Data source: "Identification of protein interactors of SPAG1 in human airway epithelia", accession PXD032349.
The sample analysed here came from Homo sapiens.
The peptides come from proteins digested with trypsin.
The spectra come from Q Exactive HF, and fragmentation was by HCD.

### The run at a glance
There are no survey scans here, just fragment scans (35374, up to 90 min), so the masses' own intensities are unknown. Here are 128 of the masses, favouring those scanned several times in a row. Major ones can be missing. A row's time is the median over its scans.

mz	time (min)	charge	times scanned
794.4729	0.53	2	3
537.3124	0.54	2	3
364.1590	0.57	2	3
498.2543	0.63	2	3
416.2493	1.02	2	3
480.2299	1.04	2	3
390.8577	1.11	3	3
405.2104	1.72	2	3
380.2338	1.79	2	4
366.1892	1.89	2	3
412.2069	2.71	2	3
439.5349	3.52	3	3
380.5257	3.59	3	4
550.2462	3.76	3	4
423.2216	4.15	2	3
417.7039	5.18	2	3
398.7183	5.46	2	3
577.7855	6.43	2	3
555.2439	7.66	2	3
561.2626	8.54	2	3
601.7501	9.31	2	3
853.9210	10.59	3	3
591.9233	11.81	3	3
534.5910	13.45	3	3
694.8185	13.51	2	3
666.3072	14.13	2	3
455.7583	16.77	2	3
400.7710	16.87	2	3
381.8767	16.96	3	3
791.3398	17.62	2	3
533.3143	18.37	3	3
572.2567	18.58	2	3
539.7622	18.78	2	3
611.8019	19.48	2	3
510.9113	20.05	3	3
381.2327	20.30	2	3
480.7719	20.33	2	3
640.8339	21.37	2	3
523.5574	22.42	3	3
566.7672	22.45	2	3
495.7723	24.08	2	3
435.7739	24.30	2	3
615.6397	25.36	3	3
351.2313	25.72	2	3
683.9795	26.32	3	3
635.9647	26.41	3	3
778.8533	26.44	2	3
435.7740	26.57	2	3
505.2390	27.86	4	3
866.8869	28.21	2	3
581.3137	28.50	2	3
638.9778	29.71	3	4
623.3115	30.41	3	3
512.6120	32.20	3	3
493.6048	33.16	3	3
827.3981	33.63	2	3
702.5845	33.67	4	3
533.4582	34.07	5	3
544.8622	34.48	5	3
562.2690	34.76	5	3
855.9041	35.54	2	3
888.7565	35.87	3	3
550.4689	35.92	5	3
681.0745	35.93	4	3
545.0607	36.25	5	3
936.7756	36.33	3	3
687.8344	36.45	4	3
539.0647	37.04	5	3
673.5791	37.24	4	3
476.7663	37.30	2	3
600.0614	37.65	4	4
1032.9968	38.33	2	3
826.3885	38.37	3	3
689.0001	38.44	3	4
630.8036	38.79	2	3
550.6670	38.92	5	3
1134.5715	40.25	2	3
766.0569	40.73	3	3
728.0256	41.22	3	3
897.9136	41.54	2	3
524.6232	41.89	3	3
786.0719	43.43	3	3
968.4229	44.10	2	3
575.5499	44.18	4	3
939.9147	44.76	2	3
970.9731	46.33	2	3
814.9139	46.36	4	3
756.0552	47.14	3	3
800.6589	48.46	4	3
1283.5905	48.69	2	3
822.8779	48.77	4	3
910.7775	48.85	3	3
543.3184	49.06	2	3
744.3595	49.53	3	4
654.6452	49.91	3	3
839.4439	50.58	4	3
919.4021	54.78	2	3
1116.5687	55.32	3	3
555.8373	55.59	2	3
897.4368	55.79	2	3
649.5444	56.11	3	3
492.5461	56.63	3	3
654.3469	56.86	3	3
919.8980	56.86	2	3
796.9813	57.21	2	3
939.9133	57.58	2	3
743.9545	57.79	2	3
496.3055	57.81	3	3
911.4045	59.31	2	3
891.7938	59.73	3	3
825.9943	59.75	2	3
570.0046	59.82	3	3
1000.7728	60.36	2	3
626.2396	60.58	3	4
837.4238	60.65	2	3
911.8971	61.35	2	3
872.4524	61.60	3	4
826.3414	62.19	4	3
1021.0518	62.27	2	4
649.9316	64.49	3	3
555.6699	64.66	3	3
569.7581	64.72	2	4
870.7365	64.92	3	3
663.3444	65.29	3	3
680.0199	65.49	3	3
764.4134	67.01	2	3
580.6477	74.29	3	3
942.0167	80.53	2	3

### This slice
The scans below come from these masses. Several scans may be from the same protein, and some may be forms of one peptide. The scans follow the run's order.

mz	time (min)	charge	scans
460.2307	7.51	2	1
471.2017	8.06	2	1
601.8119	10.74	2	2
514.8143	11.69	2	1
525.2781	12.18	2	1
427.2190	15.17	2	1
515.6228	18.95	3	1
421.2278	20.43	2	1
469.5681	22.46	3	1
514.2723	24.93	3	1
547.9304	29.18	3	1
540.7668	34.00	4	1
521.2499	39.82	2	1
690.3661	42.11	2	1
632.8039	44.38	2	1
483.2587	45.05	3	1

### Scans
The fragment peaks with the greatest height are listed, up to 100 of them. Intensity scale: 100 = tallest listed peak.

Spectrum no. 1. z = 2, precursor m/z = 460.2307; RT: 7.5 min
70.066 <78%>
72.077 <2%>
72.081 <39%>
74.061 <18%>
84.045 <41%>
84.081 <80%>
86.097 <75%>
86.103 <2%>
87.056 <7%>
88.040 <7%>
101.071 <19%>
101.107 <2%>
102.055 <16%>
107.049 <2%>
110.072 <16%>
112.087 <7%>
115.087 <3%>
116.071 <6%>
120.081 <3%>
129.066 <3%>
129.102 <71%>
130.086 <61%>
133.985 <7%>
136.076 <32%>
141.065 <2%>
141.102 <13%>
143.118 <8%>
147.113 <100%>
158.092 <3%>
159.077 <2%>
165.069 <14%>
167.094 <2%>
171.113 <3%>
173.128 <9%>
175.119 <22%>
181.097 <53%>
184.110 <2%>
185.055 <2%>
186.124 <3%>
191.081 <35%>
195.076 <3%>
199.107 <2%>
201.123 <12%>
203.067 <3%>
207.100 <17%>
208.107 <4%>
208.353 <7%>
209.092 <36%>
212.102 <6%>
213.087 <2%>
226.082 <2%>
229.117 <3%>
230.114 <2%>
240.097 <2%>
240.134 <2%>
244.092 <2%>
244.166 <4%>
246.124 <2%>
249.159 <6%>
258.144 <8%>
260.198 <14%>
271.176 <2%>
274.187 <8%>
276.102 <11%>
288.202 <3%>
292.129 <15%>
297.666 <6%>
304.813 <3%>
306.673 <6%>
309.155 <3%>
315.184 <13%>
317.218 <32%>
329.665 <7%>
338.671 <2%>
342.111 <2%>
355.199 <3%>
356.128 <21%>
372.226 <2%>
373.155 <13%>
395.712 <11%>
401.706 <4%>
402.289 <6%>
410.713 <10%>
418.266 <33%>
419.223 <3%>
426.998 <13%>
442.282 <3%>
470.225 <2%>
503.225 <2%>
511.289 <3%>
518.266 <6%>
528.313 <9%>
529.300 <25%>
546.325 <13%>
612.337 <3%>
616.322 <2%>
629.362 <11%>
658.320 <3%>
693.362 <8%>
Rank 1: EPM(+15.99)QTGIK (99%)
Assigned peaks: 70.066 [imm. P]; 74.061 [imm. T]; 84.045 [imm. E-H2O]; 84.081 [imm. K-NH3]; 86.097 [imm. L/I]; 101.071 [imm. Q]; 101.107 [imm. K]; 102.055 [a1]; 129.102 [y1-H2O]; 130.086 [y1-NH3]; 141.065 [int TG-H2O]; 143.118 [int GI-CO]; 147.113 [y1]; 159.077 [int TG]; 171.113 [int GI]; 199.107 [a2]; 201.123 [y4-NH3++]; 209.092 [b2-H2O]; 212.102 [int QT-H2O]; 230.114 [int QT]; 260.198 [y2]; 276.102 [int M(+15.99)Q]; 317.218 [y3]; 338.671 [y6-NH3++]; 356.128 [b3-H2O]; 373.155 [int PM(+15.99)Q]; 395.712 [y7++]; 418.266 [y4]; 528.313 [y5-H2O]; 529.300 [y5-NH3]; 546.325 [y5]; 629.362 [y6-CH4SO]; 693.362 [y6]

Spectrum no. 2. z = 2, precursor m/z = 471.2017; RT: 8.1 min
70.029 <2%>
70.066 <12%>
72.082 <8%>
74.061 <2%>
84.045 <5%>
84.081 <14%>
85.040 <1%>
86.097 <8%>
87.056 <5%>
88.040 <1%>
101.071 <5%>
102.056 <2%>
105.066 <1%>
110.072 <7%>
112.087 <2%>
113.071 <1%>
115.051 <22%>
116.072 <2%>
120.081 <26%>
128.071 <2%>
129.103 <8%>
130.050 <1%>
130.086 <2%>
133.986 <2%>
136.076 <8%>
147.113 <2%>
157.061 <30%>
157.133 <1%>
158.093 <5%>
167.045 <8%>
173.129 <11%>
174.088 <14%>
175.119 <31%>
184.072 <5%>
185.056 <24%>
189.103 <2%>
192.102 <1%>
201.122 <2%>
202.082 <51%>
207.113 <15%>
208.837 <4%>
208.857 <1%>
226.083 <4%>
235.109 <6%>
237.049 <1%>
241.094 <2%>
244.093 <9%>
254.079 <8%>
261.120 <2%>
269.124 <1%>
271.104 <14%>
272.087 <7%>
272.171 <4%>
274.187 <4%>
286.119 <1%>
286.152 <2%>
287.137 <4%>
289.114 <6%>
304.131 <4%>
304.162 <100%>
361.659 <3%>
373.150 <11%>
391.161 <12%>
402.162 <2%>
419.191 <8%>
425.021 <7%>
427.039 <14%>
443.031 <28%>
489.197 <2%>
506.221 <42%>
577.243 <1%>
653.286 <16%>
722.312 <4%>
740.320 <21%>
Rank 1: SNSFSDER (99%)
Assigned peaks: 84.045 [imm. E-H2O]; 87.056 [imm. N]; 88.040 [imm. D]; 102.056 [imm. E]; 112.087 [imm. R-NH3]; 120.081 [imm. F]; 158.093 [y1-NH3]; 174.088 [a2]; 175.119 [y1]; 184.072 [b2-H2O]; 185.056 [b2-NH3]; 202.082 [b2]; 207.113 [int SF-CO]; 235.109 [int SF]; 261.120 [a3]; 271.104 [b3-H2O]; 272.087 [b3-NH3]; 286.152 [y2-H2O]; 287.137 [y2-NH3]; 289.114 [b3]; 304.162 [y2]; 361.659 [y6-H2O++]; 402.162 [y3-NH3]; 419.191 [y3]; 489.197 [y4-NH3]; 506.221 [y4]; 653.286 [y5]; 722.312 [y6-H2O]; 740.320 [y6]

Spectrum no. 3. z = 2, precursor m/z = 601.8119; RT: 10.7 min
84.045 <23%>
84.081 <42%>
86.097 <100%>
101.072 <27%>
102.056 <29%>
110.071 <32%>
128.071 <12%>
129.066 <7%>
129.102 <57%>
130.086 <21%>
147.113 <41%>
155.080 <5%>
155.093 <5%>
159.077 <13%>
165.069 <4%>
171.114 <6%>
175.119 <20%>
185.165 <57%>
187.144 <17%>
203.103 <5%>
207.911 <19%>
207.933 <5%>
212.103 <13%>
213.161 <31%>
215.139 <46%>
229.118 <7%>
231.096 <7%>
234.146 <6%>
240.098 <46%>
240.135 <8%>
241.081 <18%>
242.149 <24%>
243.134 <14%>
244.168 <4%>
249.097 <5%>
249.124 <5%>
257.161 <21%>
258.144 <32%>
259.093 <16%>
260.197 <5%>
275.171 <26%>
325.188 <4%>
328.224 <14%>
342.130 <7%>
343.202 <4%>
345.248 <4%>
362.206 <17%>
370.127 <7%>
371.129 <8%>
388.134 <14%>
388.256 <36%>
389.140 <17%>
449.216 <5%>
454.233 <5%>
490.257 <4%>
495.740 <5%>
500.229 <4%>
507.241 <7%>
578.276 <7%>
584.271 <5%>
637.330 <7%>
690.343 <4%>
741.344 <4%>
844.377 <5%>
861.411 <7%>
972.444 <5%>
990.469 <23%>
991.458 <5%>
Rank 1: VLESHFQSQK (99%)
Assigned peaks: 84.045 [imm. E-H2O]; 84.081 [imm. K-NH3]; 86.097 [imm. L/I]; 101.072 [imm. Q]; 102.056 [imm. E]; 110.071 [imm. H]; 129.102 [y1-H2O]; 130.086 [y1-NH3]; 147.113 [y1]; 185.165 [a2]; 213.161 [b2]; 257.161 [y2-H2O]; 258.144 [y2-NH3]; 275.171 [y2]; 362.206 [y3]; 490.257 [y4]; 495.740 [y8++]; 500.229 [int SHFQ]; 637.330 [y5]; 861.411 [y7]; 972.444 [y8-H2O]; 990.469 [y8]

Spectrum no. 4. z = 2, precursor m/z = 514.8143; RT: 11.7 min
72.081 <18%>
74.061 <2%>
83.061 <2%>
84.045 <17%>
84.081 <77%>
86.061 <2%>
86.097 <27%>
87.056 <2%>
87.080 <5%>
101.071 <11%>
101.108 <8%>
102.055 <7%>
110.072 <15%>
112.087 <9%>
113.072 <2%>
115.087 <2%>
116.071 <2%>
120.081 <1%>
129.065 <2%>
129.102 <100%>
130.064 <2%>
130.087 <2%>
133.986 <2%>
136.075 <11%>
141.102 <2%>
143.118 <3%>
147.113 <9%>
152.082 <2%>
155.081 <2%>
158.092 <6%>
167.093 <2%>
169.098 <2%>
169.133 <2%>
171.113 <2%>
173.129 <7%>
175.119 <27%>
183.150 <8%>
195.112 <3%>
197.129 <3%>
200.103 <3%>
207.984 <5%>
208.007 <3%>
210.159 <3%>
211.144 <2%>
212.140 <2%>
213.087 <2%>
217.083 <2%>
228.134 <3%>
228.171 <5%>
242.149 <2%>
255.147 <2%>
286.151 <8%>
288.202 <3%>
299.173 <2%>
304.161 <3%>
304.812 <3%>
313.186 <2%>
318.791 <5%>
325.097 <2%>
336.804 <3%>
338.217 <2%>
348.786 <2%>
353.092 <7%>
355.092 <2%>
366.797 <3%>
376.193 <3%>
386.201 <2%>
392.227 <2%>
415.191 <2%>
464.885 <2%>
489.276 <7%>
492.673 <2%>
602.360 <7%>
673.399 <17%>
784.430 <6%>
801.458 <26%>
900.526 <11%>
Rank 1: KVQALLNSR (99%)
Assigned peaks: 72.081 [imm. V]; 84.045 [imm. Q-NH3]; 84.081 [imm. K-NH3]; 86.097 [imm. L/I]; 87.056 [imm. N]; 101.071 [imm. Q]; 101.108 [a1]; 112.087 [imm. R-NH3]; 158.092 [y1-NH3]; 175.119 [y1]; 210.159 [b2-H2O]; 211.144 [b2-NH3]; 228.171 [b2]; 299.173 [int VQA]; 313.186 [int QAL]; 338.217 [b3-H2O]; 376.193 [y3]; 392.227 [y7-H2O++]; 489.276 [y4]; 602.360 [y5]; 673.399 [y6]; 784.430 [y7-NH3]; 801.458 [y7]; 900.526 [y8]

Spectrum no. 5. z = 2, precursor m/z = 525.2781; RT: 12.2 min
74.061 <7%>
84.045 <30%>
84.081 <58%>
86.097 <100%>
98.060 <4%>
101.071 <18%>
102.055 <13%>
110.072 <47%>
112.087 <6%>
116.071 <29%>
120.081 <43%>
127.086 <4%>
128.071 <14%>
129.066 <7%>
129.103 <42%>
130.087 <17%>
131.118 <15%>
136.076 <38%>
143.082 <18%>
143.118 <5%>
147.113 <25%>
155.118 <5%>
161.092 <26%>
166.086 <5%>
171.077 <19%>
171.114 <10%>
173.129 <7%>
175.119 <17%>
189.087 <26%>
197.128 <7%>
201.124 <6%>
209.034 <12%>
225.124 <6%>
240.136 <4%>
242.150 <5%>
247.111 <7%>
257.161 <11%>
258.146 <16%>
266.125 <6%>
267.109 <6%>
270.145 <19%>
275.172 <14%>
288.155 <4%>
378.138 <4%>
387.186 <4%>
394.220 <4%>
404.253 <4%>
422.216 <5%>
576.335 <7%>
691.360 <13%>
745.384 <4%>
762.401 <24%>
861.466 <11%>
Rank 1: STVADTSIQK (99%)
Assigned peaks: 74.061 [imm. T]; 84.045 [imm. Q-NH3]; 84.081 [imm. K-NH3]; 86.097 [imm. L/I]; 101.071 [imm. Q]; 129.103 [y1-H2O]; 130.087 [y1-NH3]; 147.113 [y1]; 161.092 [a2]; 171.077 [b2-H2O]; 189.087 [b2]; 257.161 [y2-H2O]; 258.146 [y2-NH3]; 270.145 [b3-H2O]; 275.172 [y2]; 288.155 [b3]; 387.186 [int TVAD]; 576.335 [y5]; 691.360 [y6]; 762.401 [y7]; 861.466 [y8]

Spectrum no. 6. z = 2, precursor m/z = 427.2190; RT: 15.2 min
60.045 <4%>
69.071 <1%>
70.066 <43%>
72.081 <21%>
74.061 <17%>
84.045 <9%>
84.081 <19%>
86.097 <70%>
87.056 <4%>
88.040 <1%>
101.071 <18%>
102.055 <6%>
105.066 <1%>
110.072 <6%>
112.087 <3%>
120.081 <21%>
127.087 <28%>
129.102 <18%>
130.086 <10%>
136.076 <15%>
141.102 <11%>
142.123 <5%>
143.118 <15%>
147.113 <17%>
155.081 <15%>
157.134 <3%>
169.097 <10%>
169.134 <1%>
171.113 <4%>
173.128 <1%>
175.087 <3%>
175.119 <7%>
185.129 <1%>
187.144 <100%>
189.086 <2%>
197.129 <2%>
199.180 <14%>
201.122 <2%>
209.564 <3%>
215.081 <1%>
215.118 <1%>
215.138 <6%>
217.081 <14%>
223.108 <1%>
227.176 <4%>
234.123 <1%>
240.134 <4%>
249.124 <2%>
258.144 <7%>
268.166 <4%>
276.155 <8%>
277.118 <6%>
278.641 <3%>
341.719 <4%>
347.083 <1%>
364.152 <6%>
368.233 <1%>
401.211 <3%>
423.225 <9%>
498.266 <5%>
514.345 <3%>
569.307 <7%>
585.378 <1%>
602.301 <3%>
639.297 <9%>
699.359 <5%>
Rank 1: TISEFEK (85%)
Assigned peaks: 60.045 [imm. S]; 74.061 [a1]; 84.045 [imm. E-H2O]; 84.081 [imm. K-NH3]; 86.097 [imm. L/I]; 102.055 [imm. E]; 120.081 [imm. F]; 129.102 [y1-H2O]; 130.086 [y1-NH3]; 147.113 [y1]; 173.128 [int IS-CO]; 187.144 [a2]; 189.086 [int SE-CO]; 197.129 [b2-H2O]; 201.122 [int IS]; 215.138 [b2]; 217.081 [int SE]; 249.124 [int EF-CO]; 258.144 [y2-H2O]; 276.155 [y2]; 277.118 [int EF]; 364.152 [int SEF]; 423.225 [y3]; 639.297 [y5]

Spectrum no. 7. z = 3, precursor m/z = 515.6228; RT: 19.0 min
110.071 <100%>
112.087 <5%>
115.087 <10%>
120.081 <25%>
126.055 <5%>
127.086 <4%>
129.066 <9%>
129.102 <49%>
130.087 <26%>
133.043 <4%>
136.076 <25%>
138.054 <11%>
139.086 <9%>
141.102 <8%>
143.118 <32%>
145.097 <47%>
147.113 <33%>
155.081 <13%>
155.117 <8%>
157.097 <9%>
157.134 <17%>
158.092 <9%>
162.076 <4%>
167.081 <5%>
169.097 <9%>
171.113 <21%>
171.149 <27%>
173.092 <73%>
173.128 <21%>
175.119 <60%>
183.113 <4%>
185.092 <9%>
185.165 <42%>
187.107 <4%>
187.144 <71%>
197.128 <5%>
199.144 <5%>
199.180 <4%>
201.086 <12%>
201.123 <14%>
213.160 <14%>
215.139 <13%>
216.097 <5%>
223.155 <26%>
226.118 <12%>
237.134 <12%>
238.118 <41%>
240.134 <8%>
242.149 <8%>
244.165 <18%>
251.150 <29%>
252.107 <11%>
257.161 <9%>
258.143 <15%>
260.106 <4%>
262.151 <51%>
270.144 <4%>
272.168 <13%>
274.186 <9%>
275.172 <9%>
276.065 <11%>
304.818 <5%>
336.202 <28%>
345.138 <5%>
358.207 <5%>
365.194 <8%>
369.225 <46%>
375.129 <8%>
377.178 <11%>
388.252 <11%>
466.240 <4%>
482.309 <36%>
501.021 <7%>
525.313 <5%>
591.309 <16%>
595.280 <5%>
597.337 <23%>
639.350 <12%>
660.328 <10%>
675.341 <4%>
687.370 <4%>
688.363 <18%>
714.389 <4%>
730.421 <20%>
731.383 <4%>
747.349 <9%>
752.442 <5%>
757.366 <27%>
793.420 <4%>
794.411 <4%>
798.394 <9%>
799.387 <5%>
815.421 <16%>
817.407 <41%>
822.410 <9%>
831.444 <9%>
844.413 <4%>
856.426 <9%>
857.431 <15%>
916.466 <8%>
Rank 1: VVHLSQEINHLQK (99%)
Assigned peaks: 110.071 [imm. H]; 129.102 [y1-H2O]; 130.087 [y1-NH3]; 147.113 [y1]; 171.149 [a2]; 199.144 [b2]; 257.161 [y2-H2O]; 258.143 [y2-NH3]; 275.172 [y2]; 336.202 [b3]; 388.252 [y3]; 525.313 [y4]; 639.350 [y5]; 714.389 [y12-H2O++]; 752.442 [y6]; 793.420 [b7]
Probable co-eluting peptide: TAVC(+57.02)DIPPR (2+), giving 173.092 [b2]; 175.119 [y1]; 369.225 [y3]; 482.309 [y4]; 597.337 [y5]; 757.366 [y6]

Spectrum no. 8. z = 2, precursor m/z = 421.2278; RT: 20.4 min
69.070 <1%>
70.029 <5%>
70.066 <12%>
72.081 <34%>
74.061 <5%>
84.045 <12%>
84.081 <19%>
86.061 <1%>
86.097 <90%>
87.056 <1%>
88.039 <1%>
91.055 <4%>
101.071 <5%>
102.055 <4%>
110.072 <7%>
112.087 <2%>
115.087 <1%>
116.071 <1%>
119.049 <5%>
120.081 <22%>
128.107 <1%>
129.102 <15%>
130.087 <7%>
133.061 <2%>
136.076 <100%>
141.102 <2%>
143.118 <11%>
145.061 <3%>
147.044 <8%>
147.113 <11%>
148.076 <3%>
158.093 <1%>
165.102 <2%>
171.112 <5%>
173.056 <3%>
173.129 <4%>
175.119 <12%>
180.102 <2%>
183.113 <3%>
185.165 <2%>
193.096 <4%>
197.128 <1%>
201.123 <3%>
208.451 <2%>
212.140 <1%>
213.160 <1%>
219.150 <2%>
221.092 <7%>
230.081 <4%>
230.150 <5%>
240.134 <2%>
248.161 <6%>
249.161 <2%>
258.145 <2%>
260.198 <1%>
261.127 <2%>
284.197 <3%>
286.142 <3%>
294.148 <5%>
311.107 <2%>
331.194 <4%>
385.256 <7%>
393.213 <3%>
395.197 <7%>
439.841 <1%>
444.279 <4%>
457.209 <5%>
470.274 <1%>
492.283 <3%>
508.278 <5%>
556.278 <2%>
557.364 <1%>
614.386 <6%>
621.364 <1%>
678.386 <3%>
Rank 1: YGILM(+15.99)TK (99%)
Assigned peaks: 74.061 [imm. T]; 84.081 [imm. K-NH3]; 86.097 [imm. L/I]; 129.102 [y1-H2O]; 130.087 [y1-NH3]; 136.076 [imm. Y]; 143.118 [int GI-CO]; 147.113 [y1]; 171.112 [int GI]; 193.096 [a2]; 221.092 [b2]; 230.150 [y2-H2O]; 248.161 [y2]; 261.127 [int LM(+15.99)]; 284.197 [int GIL]; 395.197 [y3]; 444.279 [y4-CH4SO]; 508.278 [y4]; 557.364 [y5-CH4SO]; 614.386 [y6-CH4SO]; 621.364 [y5]; 678.386 [y6]

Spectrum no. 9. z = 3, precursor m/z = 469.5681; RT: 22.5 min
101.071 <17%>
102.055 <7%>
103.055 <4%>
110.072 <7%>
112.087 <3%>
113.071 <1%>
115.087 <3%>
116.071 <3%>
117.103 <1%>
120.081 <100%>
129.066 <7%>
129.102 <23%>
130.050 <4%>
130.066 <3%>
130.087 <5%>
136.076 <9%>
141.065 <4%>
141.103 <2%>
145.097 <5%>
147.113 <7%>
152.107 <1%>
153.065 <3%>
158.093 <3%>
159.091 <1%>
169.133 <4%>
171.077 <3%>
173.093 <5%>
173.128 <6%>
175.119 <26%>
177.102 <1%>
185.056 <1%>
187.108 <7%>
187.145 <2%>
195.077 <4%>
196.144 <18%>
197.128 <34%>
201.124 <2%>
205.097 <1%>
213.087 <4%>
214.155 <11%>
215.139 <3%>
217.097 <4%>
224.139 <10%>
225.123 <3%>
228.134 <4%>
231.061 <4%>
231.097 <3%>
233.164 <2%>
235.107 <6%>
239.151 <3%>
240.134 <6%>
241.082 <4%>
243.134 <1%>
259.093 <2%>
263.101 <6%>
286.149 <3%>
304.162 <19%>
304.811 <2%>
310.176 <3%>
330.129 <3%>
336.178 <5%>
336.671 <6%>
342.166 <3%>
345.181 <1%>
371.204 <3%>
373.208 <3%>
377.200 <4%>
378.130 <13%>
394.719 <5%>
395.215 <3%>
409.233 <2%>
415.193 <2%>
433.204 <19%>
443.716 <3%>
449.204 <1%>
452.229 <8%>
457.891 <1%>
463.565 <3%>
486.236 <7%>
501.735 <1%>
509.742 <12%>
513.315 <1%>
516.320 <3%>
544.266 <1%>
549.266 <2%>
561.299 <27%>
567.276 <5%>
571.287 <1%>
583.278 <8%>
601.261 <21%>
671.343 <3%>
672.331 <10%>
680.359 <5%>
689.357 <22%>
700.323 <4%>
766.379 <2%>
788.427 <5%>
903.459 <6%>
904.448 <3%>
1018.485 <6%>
Rank 1: QLFDDVQKEER (99%)
Assigned peaks: 101.071 [a1]; 102.055 [imm. E]; 112.087 [imm. R-NH3]; 120.081 [imm. F]; 158.093 [y1-NH3]; 175.119 [y1]; 214.155 [a2]; 224.139 [b2-H2O]; 225.123 [b2-NH3]; 228.134 [int VQ]; 231.061 [int DD]; 231.097 [int EE-CO]; 235.107 [int FD-CO]; 241.082 [int EE-H2O]; 259.093 [int EE]; 263.101 [int FD]; 286.149 [y2-H2O]; 304.162 [y2]; 330.129 [int DDV]; 336.178 [y5-H2O++]; 336.671 [y5-NH3++]; 345.181 [y5++]; 371.204 [b3-H2O]; 378.130 [int FDD]; 394.719 [y6++]; 415.193 [y3-H2O]; 433.204 [y3]; 443.716 [y7-NH3++]; 452.229 [y7++]; 463.565 [precursor-H2O+++]; 486.236 [b4-H2O]; 509.742 [y8++]; 544.266 [y4-NH3]; 561.299 [y4]; 583.278 [y9++]; 601.261 [b5-H2O]; 671.343 [y5-H2O]; 672.331 [y5-NH3]; 689.357 [y5]; 700.323 [b6-H2O]; 788.427 [y6]; 903.459 [y7]; 1018.485 [y8]

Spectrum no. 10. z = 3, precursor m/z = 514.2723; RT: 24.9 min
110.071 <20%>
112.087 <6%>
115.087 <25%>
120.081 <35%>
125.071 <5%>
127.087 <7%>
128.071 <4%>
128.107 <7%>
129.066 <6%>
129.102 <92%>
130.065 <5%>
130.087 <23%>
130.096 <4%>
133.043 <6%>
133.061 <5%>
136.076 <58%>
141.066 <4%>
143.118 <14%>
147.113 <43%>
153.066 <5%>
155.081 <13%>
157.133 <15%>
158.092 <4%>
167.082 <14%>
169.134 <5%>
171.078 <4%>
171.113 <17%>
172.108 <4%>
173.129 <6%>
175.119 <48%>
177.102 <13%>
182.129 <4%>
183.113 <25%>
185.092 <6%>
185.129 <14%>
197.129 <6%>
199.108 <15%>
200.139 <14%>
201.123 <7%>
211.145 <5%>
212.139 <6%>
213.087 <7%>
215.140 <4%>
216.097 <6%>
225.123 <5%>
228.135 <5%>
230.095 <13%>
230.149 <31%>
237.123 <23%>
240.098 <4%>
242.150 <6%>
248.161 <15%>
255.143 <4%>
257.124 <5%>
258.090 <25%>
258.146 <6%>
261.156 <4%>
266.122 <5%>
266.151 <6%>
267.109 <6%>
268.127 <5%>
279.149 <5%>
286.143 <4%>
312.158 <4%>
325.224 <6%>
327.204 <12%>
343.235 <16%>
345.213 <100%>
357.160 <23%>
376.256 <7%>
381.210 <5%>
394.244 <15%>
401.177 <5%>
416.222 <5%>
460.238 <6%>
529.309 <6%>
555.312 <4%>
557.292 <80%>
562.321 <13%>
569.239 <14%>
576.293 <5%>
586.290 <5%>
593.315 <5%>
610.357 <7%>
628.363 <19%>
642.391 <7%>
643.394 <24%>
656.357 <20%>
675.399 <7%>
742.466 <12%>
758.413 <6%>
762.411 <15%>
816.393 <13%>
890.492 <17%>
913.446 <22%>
Rank 1: TKLPSTPC(+57.02)VPDPTK (99%)
Assigned peaks: 129.102 [y1-H2O]; 130.087 [y1-NH3]; 133.043 [imm. C(cam)]; 147.113 [y1]; 212.139 [b2-H2O]; 230.149 [b2]; 248.161 [y2]; 279.149 [y5++]; 325.224 [b3-H2O]; 327.204 [y3-H2O]; 343.235 [b3]; 345.213 [y3]; 357.160 [int PC(+57.02)V]; 460.238 [y4]; 557.292 [y5]; 569.239 [int PC(+57.02)VPD]; 610.357 [b6-H2O]; 628.363 [b6]; 656.357 [y6]; 816.393 [y7]; 913.446 [y8]
Probable co-eluting peptide: QVLALQSQLADTKK (3+), giving 228.135 [b2]; 376.256 [y3]; 562.321 [y5]; 675.399 [y6]; 890.492 [y8]

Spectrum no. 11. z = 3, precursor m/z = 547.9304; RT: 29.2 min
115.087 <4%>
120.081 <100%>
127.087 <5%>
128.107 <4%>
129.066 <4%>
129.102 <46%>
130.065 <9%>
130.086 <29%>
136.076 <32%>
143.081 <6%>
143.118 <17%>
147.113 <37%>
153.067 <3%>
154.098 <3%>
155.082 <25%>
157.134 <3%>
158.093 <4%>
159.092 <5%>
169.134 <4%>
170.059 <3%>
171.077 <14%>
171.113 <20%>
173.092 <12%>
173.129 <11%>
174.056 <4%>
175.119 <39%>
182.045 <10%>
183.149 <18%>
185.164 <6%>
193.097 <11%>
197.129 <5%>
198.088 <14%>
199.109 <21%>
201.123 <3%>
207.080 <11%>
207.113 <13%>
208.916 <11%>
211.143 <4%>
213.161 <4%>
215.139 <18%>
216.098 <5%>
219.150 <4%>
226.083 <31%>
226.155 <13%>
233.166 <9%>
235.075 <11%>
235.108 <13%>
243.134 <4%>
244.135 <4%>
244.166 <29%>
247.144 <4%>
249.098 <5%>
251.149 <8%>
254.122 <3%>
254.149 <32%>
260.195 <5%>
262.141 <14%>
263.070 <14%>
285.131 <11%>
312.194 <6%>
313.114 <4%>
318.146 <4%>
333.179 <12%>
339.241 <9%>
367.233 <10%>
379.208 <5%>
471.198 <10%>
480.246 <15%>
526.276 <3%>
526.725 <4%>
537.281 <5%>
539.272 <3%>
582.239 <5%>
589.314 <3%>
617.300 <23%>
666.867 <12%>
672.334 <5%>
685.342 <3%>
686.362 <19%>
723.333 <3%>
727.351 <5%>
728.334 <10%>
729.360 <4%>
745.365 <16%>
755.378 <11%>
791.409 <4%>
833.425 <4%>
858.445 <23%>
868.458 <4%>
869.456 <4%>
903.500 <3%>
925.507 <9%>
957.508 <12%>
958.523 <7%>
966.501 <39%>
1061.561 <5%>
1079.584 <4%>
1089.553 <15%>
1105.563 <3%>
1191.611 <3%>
Rank 1: M(+15.99)SNTSFVIQHFADK via the M+1 peak (98%)
Assigned peaks: 120.081 [imm. F]; 129.102 [y1-H2O]; 130.086 [y1-NH3]; 147.113 [y1]; 171.077 [b2-CH4SO]; 207.080 [a2]; 235.075 [b2]; 262.141 [y2]; 333.179 [y3]; 379.208 [int IQH]; 471.198 [int HFAD]; 480.246 [y4]; 526.276 [int IQHF]; 617.300 [y5]; 727.351 [y6-H2O]; 728.334 [y6-NH3]; 745.365 [y6]; 858.445 [y7]; 957.508 [y8]; 1191.611 [y10]

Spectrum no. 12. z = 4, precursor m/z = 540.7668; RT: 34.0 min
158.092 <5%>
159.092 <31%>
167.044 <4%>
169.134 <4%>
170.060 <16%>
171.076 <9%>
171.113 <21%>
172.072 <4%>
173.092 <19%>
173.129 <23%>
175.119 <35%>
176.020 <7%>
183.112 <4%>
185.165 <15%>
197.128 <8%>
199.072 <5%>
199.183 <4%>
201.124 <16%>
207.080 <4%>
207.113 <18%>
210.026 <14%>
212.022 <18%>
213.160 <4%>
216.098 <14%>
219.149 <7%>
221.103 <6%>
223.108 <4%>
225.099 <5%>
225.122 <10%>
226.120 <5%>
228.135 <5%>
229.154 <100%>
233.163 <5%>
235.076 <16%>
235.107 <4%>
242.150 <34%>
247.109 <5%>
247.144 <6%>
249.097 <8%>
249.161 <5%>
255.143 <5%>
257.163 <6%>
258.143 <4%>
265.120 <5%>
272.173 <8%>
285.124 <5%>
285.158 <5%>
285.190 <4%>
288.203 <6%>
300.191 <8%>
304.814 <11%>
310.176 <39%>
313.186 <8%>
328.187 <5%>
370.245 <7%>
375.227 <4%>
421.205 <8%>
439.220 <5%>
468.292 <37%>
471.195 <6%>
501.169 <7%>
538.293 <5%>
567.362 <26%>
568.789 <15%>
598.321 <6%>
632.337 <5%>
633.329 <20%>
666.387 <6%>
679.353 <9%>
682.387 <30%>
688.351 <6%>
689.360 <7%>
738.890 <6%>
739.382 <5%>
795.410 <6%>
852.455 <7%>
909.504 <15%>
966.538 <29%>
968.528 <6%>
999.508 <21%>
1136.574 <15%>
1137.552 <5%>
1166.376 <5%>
Rank 1: M(+15.99)SNTSFVIQHFADKVEYK (99%)
Assigned peaks: 171.076 [b2-CH4SO]; 207.080 [a2]; 235.076 [b2]; 310.176 [y2]; 421.205 [y3-H2O]; 439.220 [y3]; 538.293 [y4]; 568.789 [y9++]; 666.387 [y5]; 689.360 [y11++]; 738.890 [y12++]; 852.455 [y7]; 999.508 [y8]; 1136.574 [y9]

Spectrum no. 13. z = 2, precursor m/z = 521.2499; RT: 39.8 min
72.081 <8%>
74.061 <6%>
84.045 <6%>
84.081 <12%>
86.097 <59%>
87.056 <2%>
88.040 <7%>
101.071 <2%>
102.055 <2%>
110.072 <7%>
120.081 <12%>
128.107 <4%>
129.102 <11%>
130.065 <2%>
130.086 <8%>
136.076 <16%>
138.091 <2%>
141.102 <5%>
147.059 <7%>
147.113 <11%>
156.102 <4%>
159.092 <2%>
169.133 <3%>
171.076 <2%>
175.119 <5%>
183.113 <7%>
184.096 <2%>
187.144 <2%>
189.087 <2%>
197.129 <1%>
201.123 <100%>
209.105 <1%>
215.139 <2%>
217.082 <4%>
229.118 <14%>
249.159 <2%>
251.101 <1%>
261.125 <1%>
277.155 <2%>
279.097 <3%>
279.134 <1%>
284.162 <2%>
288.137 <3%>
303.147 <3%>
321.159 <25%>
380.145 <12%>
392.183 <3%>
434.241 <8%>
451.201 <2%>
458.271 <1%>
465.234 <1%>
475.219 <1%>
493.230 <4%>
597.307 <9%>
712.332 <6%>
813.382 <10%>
Rank 1: unassigned

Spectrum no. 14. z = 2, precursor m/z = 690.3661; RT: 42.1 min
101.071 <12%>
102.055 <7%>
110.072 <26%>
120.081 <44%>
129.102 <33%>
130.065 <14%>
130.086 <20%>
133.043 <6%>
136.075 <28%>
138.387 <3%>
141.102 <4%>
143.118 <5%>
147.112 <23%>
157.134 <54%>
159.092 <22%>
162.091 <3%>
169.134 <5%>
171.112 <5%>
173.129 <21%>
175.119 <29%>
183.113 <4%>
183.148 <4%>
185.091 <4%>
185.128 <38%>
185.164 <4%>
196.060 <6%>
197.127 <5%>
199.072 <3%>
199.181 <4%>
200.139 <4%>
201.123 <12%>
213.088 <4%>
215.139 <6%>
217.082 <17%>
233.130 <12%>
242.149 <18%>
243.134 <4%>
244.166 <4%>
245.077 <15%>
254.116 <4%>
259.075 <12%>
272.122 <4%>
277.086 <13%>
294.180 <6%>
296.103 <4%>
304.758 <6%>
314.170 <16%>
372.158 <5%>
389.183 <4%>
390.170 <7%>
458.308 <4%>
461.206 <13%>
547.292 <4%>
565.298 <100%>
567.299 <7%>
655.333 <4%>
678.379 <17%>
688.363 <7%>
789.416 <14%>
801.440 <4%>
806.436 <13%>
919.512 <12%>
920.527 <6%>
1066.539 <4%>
Rank 1: ALEM(+15.99)IQIPSSFK (99%)
Assigned peaks: 101.071 [imm. Q]; 102.055 [imm. E]; 120.081 [imm. F]; 129.102 [y1-H2O]; 130.086 [y1-NH3]; 147.112 [y1]; 157.134 [a2]; 185.091 [int PS]; 185.128 [b2]; 215.139 [int LE-CO]; 242.149 [int IQ]; 243.134 [int LE]; 259.075 [int EM(+15.99)-H2O]; 272.122 [int PSS]; 277.086 [int EM(+15.99)]; 294.180 [y2]; 314.170 [b3]; 372.158 [int LEM(+15.99)-H2O]; 389.183 [int M(+15.99)IQ]; 390.170 [int LEM(+15.99)]; 461.206 [b4]; 547.292 [y5-H2O]; 565.298 [y5]; 678.379 [y6]; 789.416 [y7-NH3]; 806.436 [y7]; 919.512 [y8]

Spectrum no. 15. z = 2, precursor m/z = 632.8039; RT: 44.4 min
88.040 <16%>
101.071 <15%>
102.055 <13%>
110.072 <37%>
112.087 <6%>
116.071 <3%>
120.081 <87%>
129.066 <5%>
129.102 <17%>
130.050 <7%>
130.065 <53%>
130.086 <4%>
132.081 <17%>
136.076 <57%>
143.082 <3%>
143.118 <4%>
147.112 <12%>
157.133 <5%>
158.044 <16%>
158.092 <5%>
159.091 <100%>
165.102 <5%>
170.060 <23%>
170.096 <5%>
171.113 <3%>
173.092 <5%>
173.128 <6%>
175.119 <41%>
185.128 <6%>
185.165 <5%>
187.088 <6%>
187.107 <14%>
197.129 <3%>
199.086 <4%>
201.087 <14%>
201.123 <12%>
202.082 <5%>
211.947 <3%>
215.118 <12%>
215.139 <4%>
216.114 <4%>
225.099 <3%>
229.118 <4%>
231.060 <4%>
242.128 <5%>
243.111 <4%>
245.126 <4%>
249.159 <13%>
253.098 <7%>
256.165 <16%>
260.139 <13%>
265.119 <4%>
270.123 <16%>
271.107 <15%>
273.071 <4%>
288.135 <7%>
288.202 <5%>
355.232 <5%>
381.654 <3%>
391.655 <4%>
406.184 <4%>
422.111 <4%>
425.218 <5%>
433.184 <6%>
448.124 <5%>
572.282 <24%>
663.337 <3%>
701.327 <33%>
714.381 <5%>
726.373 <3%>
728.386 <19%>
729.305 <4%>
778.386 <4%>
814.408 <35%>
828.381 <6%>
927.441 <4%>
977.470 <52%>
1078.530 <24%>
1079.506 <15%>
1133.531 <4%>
Rank 1: WTYIEFYSR (99%)
Assigned peaks: 102.055 [imm. E]; 112.087 [imm. R-NH3]; 120.081 [imm. F]; 136.076 [imm. Y]; 158.092 [y1-NH3]; 159.091 [imm. W]; 175.119 [y1]; 245.126 [y2-NH3]; 260.139 [a2]; 265.119 [int TY]; 270.123 [b2-H2O]; 288.135 [b2]; 425.218 [y3]; 433.184 [b3-H2O]; 572.282 [y4]; 701.327 [y5]; 814.408 [y6]; 977.470 [y7]; 1078.530 [y8]

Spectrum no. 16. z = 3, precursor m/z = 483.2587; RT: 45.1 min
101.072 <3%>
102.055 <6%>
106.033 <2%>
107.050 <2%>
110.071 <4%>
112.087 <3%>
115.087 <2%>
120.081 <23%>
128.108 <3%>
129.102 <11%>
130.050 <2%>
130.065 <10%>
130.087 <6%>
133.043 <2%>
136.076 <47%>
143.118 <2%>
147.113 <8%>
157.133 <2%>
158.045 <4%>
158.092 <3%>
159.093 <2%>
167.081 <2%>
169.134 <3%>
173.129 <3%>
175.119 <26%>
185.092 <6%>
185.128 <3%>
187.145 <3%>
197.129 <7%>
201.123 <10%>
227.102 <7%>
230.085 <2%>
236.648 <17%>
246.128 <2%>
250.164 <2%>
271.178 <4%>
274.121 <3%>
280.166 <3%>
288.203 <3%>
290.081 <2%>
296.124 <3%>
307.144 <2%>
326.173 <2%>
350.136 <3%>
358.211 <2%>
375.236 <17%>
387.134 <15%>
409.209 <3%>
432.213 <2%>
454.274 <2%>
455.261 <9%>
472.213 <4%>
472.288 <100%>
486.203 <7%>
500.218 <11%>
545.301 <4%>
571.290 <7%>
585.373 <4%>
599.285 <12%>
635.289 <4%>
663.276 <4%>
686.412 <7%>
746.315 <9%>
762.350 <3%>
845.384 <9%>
Rank 1: VPEC(+57.02)LYTLPSLR (99%)
Assigned peaks: 102.055 [imm. E]; 112.087 [imm. R-NH3]; 133.043 [imm. C(cam)]; 136.076 [imm. Y]; 158.092 [y1-NH3]; 167.081 [int PS-H2O]; 169.134 [a2]; 173.129 [int SL-CO]; 175.119 [y1]; 185.092 [int PS]; 197.129 [b2]; 201.123 [int SL]; 227.102 [int PE]; 236.648 [y4++]; 246.128 [int C(+57.02)L-CO]; 271.178 [y2-NH3]; 274.121 [int C(+57.02)L]; 288.203 [y2]; 290.081 [int EC(+57.02)]; 326.173 [b3]; 358.211 [y3-NH3]; 375.236 [y3]; 387.134 [int PEC(+57.02)]; 454.274 [y4-H2O]; 455.261 [y4-NH3]; 472.288 [y4]; 486.203 [b4]; 500.218 [int PEC(+57.02)L]; 571.290 [a5]; 585.373 [y5]; 599.285 [b5]; 762.350 [b6]; 845.384 [b7-H2O]

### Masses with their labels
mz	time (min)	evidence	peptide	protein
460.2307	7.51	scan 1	EPM(+15.99)QTGIK	ATP5F1A
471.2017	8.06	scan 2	SNSFSDER	AHNAK
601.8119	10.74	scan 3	VLESHFQSQK	MYO5C
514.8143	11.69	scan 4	KVQALLNSR	MYO5C
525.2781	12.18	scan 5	STVADTSIQK	SYTL2
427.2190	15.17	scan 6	TISEFEK	MYO5C
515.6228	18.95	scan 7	VVHLSQEINHLQK	MYO5C
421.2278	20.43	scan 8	YGILM(+15.99)TK	MYO5C
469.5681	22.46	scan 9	QLFDDVQKEER	MYO5C
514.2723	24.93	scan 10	TKLPSTPC(+57.02)VPDPTK	DNALI1
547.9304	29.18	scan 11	M(+15.99)SNTSFVIQHFADK via the M+1 peak	MYO5C
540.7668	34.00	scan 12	M(+15.99)SNTSFVIQHFADKVEYK	MYO5C
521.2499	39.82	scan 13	unlabelled	-
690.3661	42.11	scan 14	ALEM(+15.99)IQIPSSFK	MYO5C
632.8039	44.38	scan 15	WTYIEFYSR	MYO5C
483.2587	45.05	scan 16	VPEC(+57.02)LYTLPSLR	FLII

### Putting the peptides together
- Scans 3, 4, 6, 7, 8, 9, 11, 12, 14 and 15: 10 peptides of Unconventional myosin-Vc (MYO5C, Q9NQX4). These scans cover residues 541-558, 690-705, 996-1006, 1070-1076, 1150-1159, 1173-1185, 1690-1698 and 1724-1735 of its 1742 residues.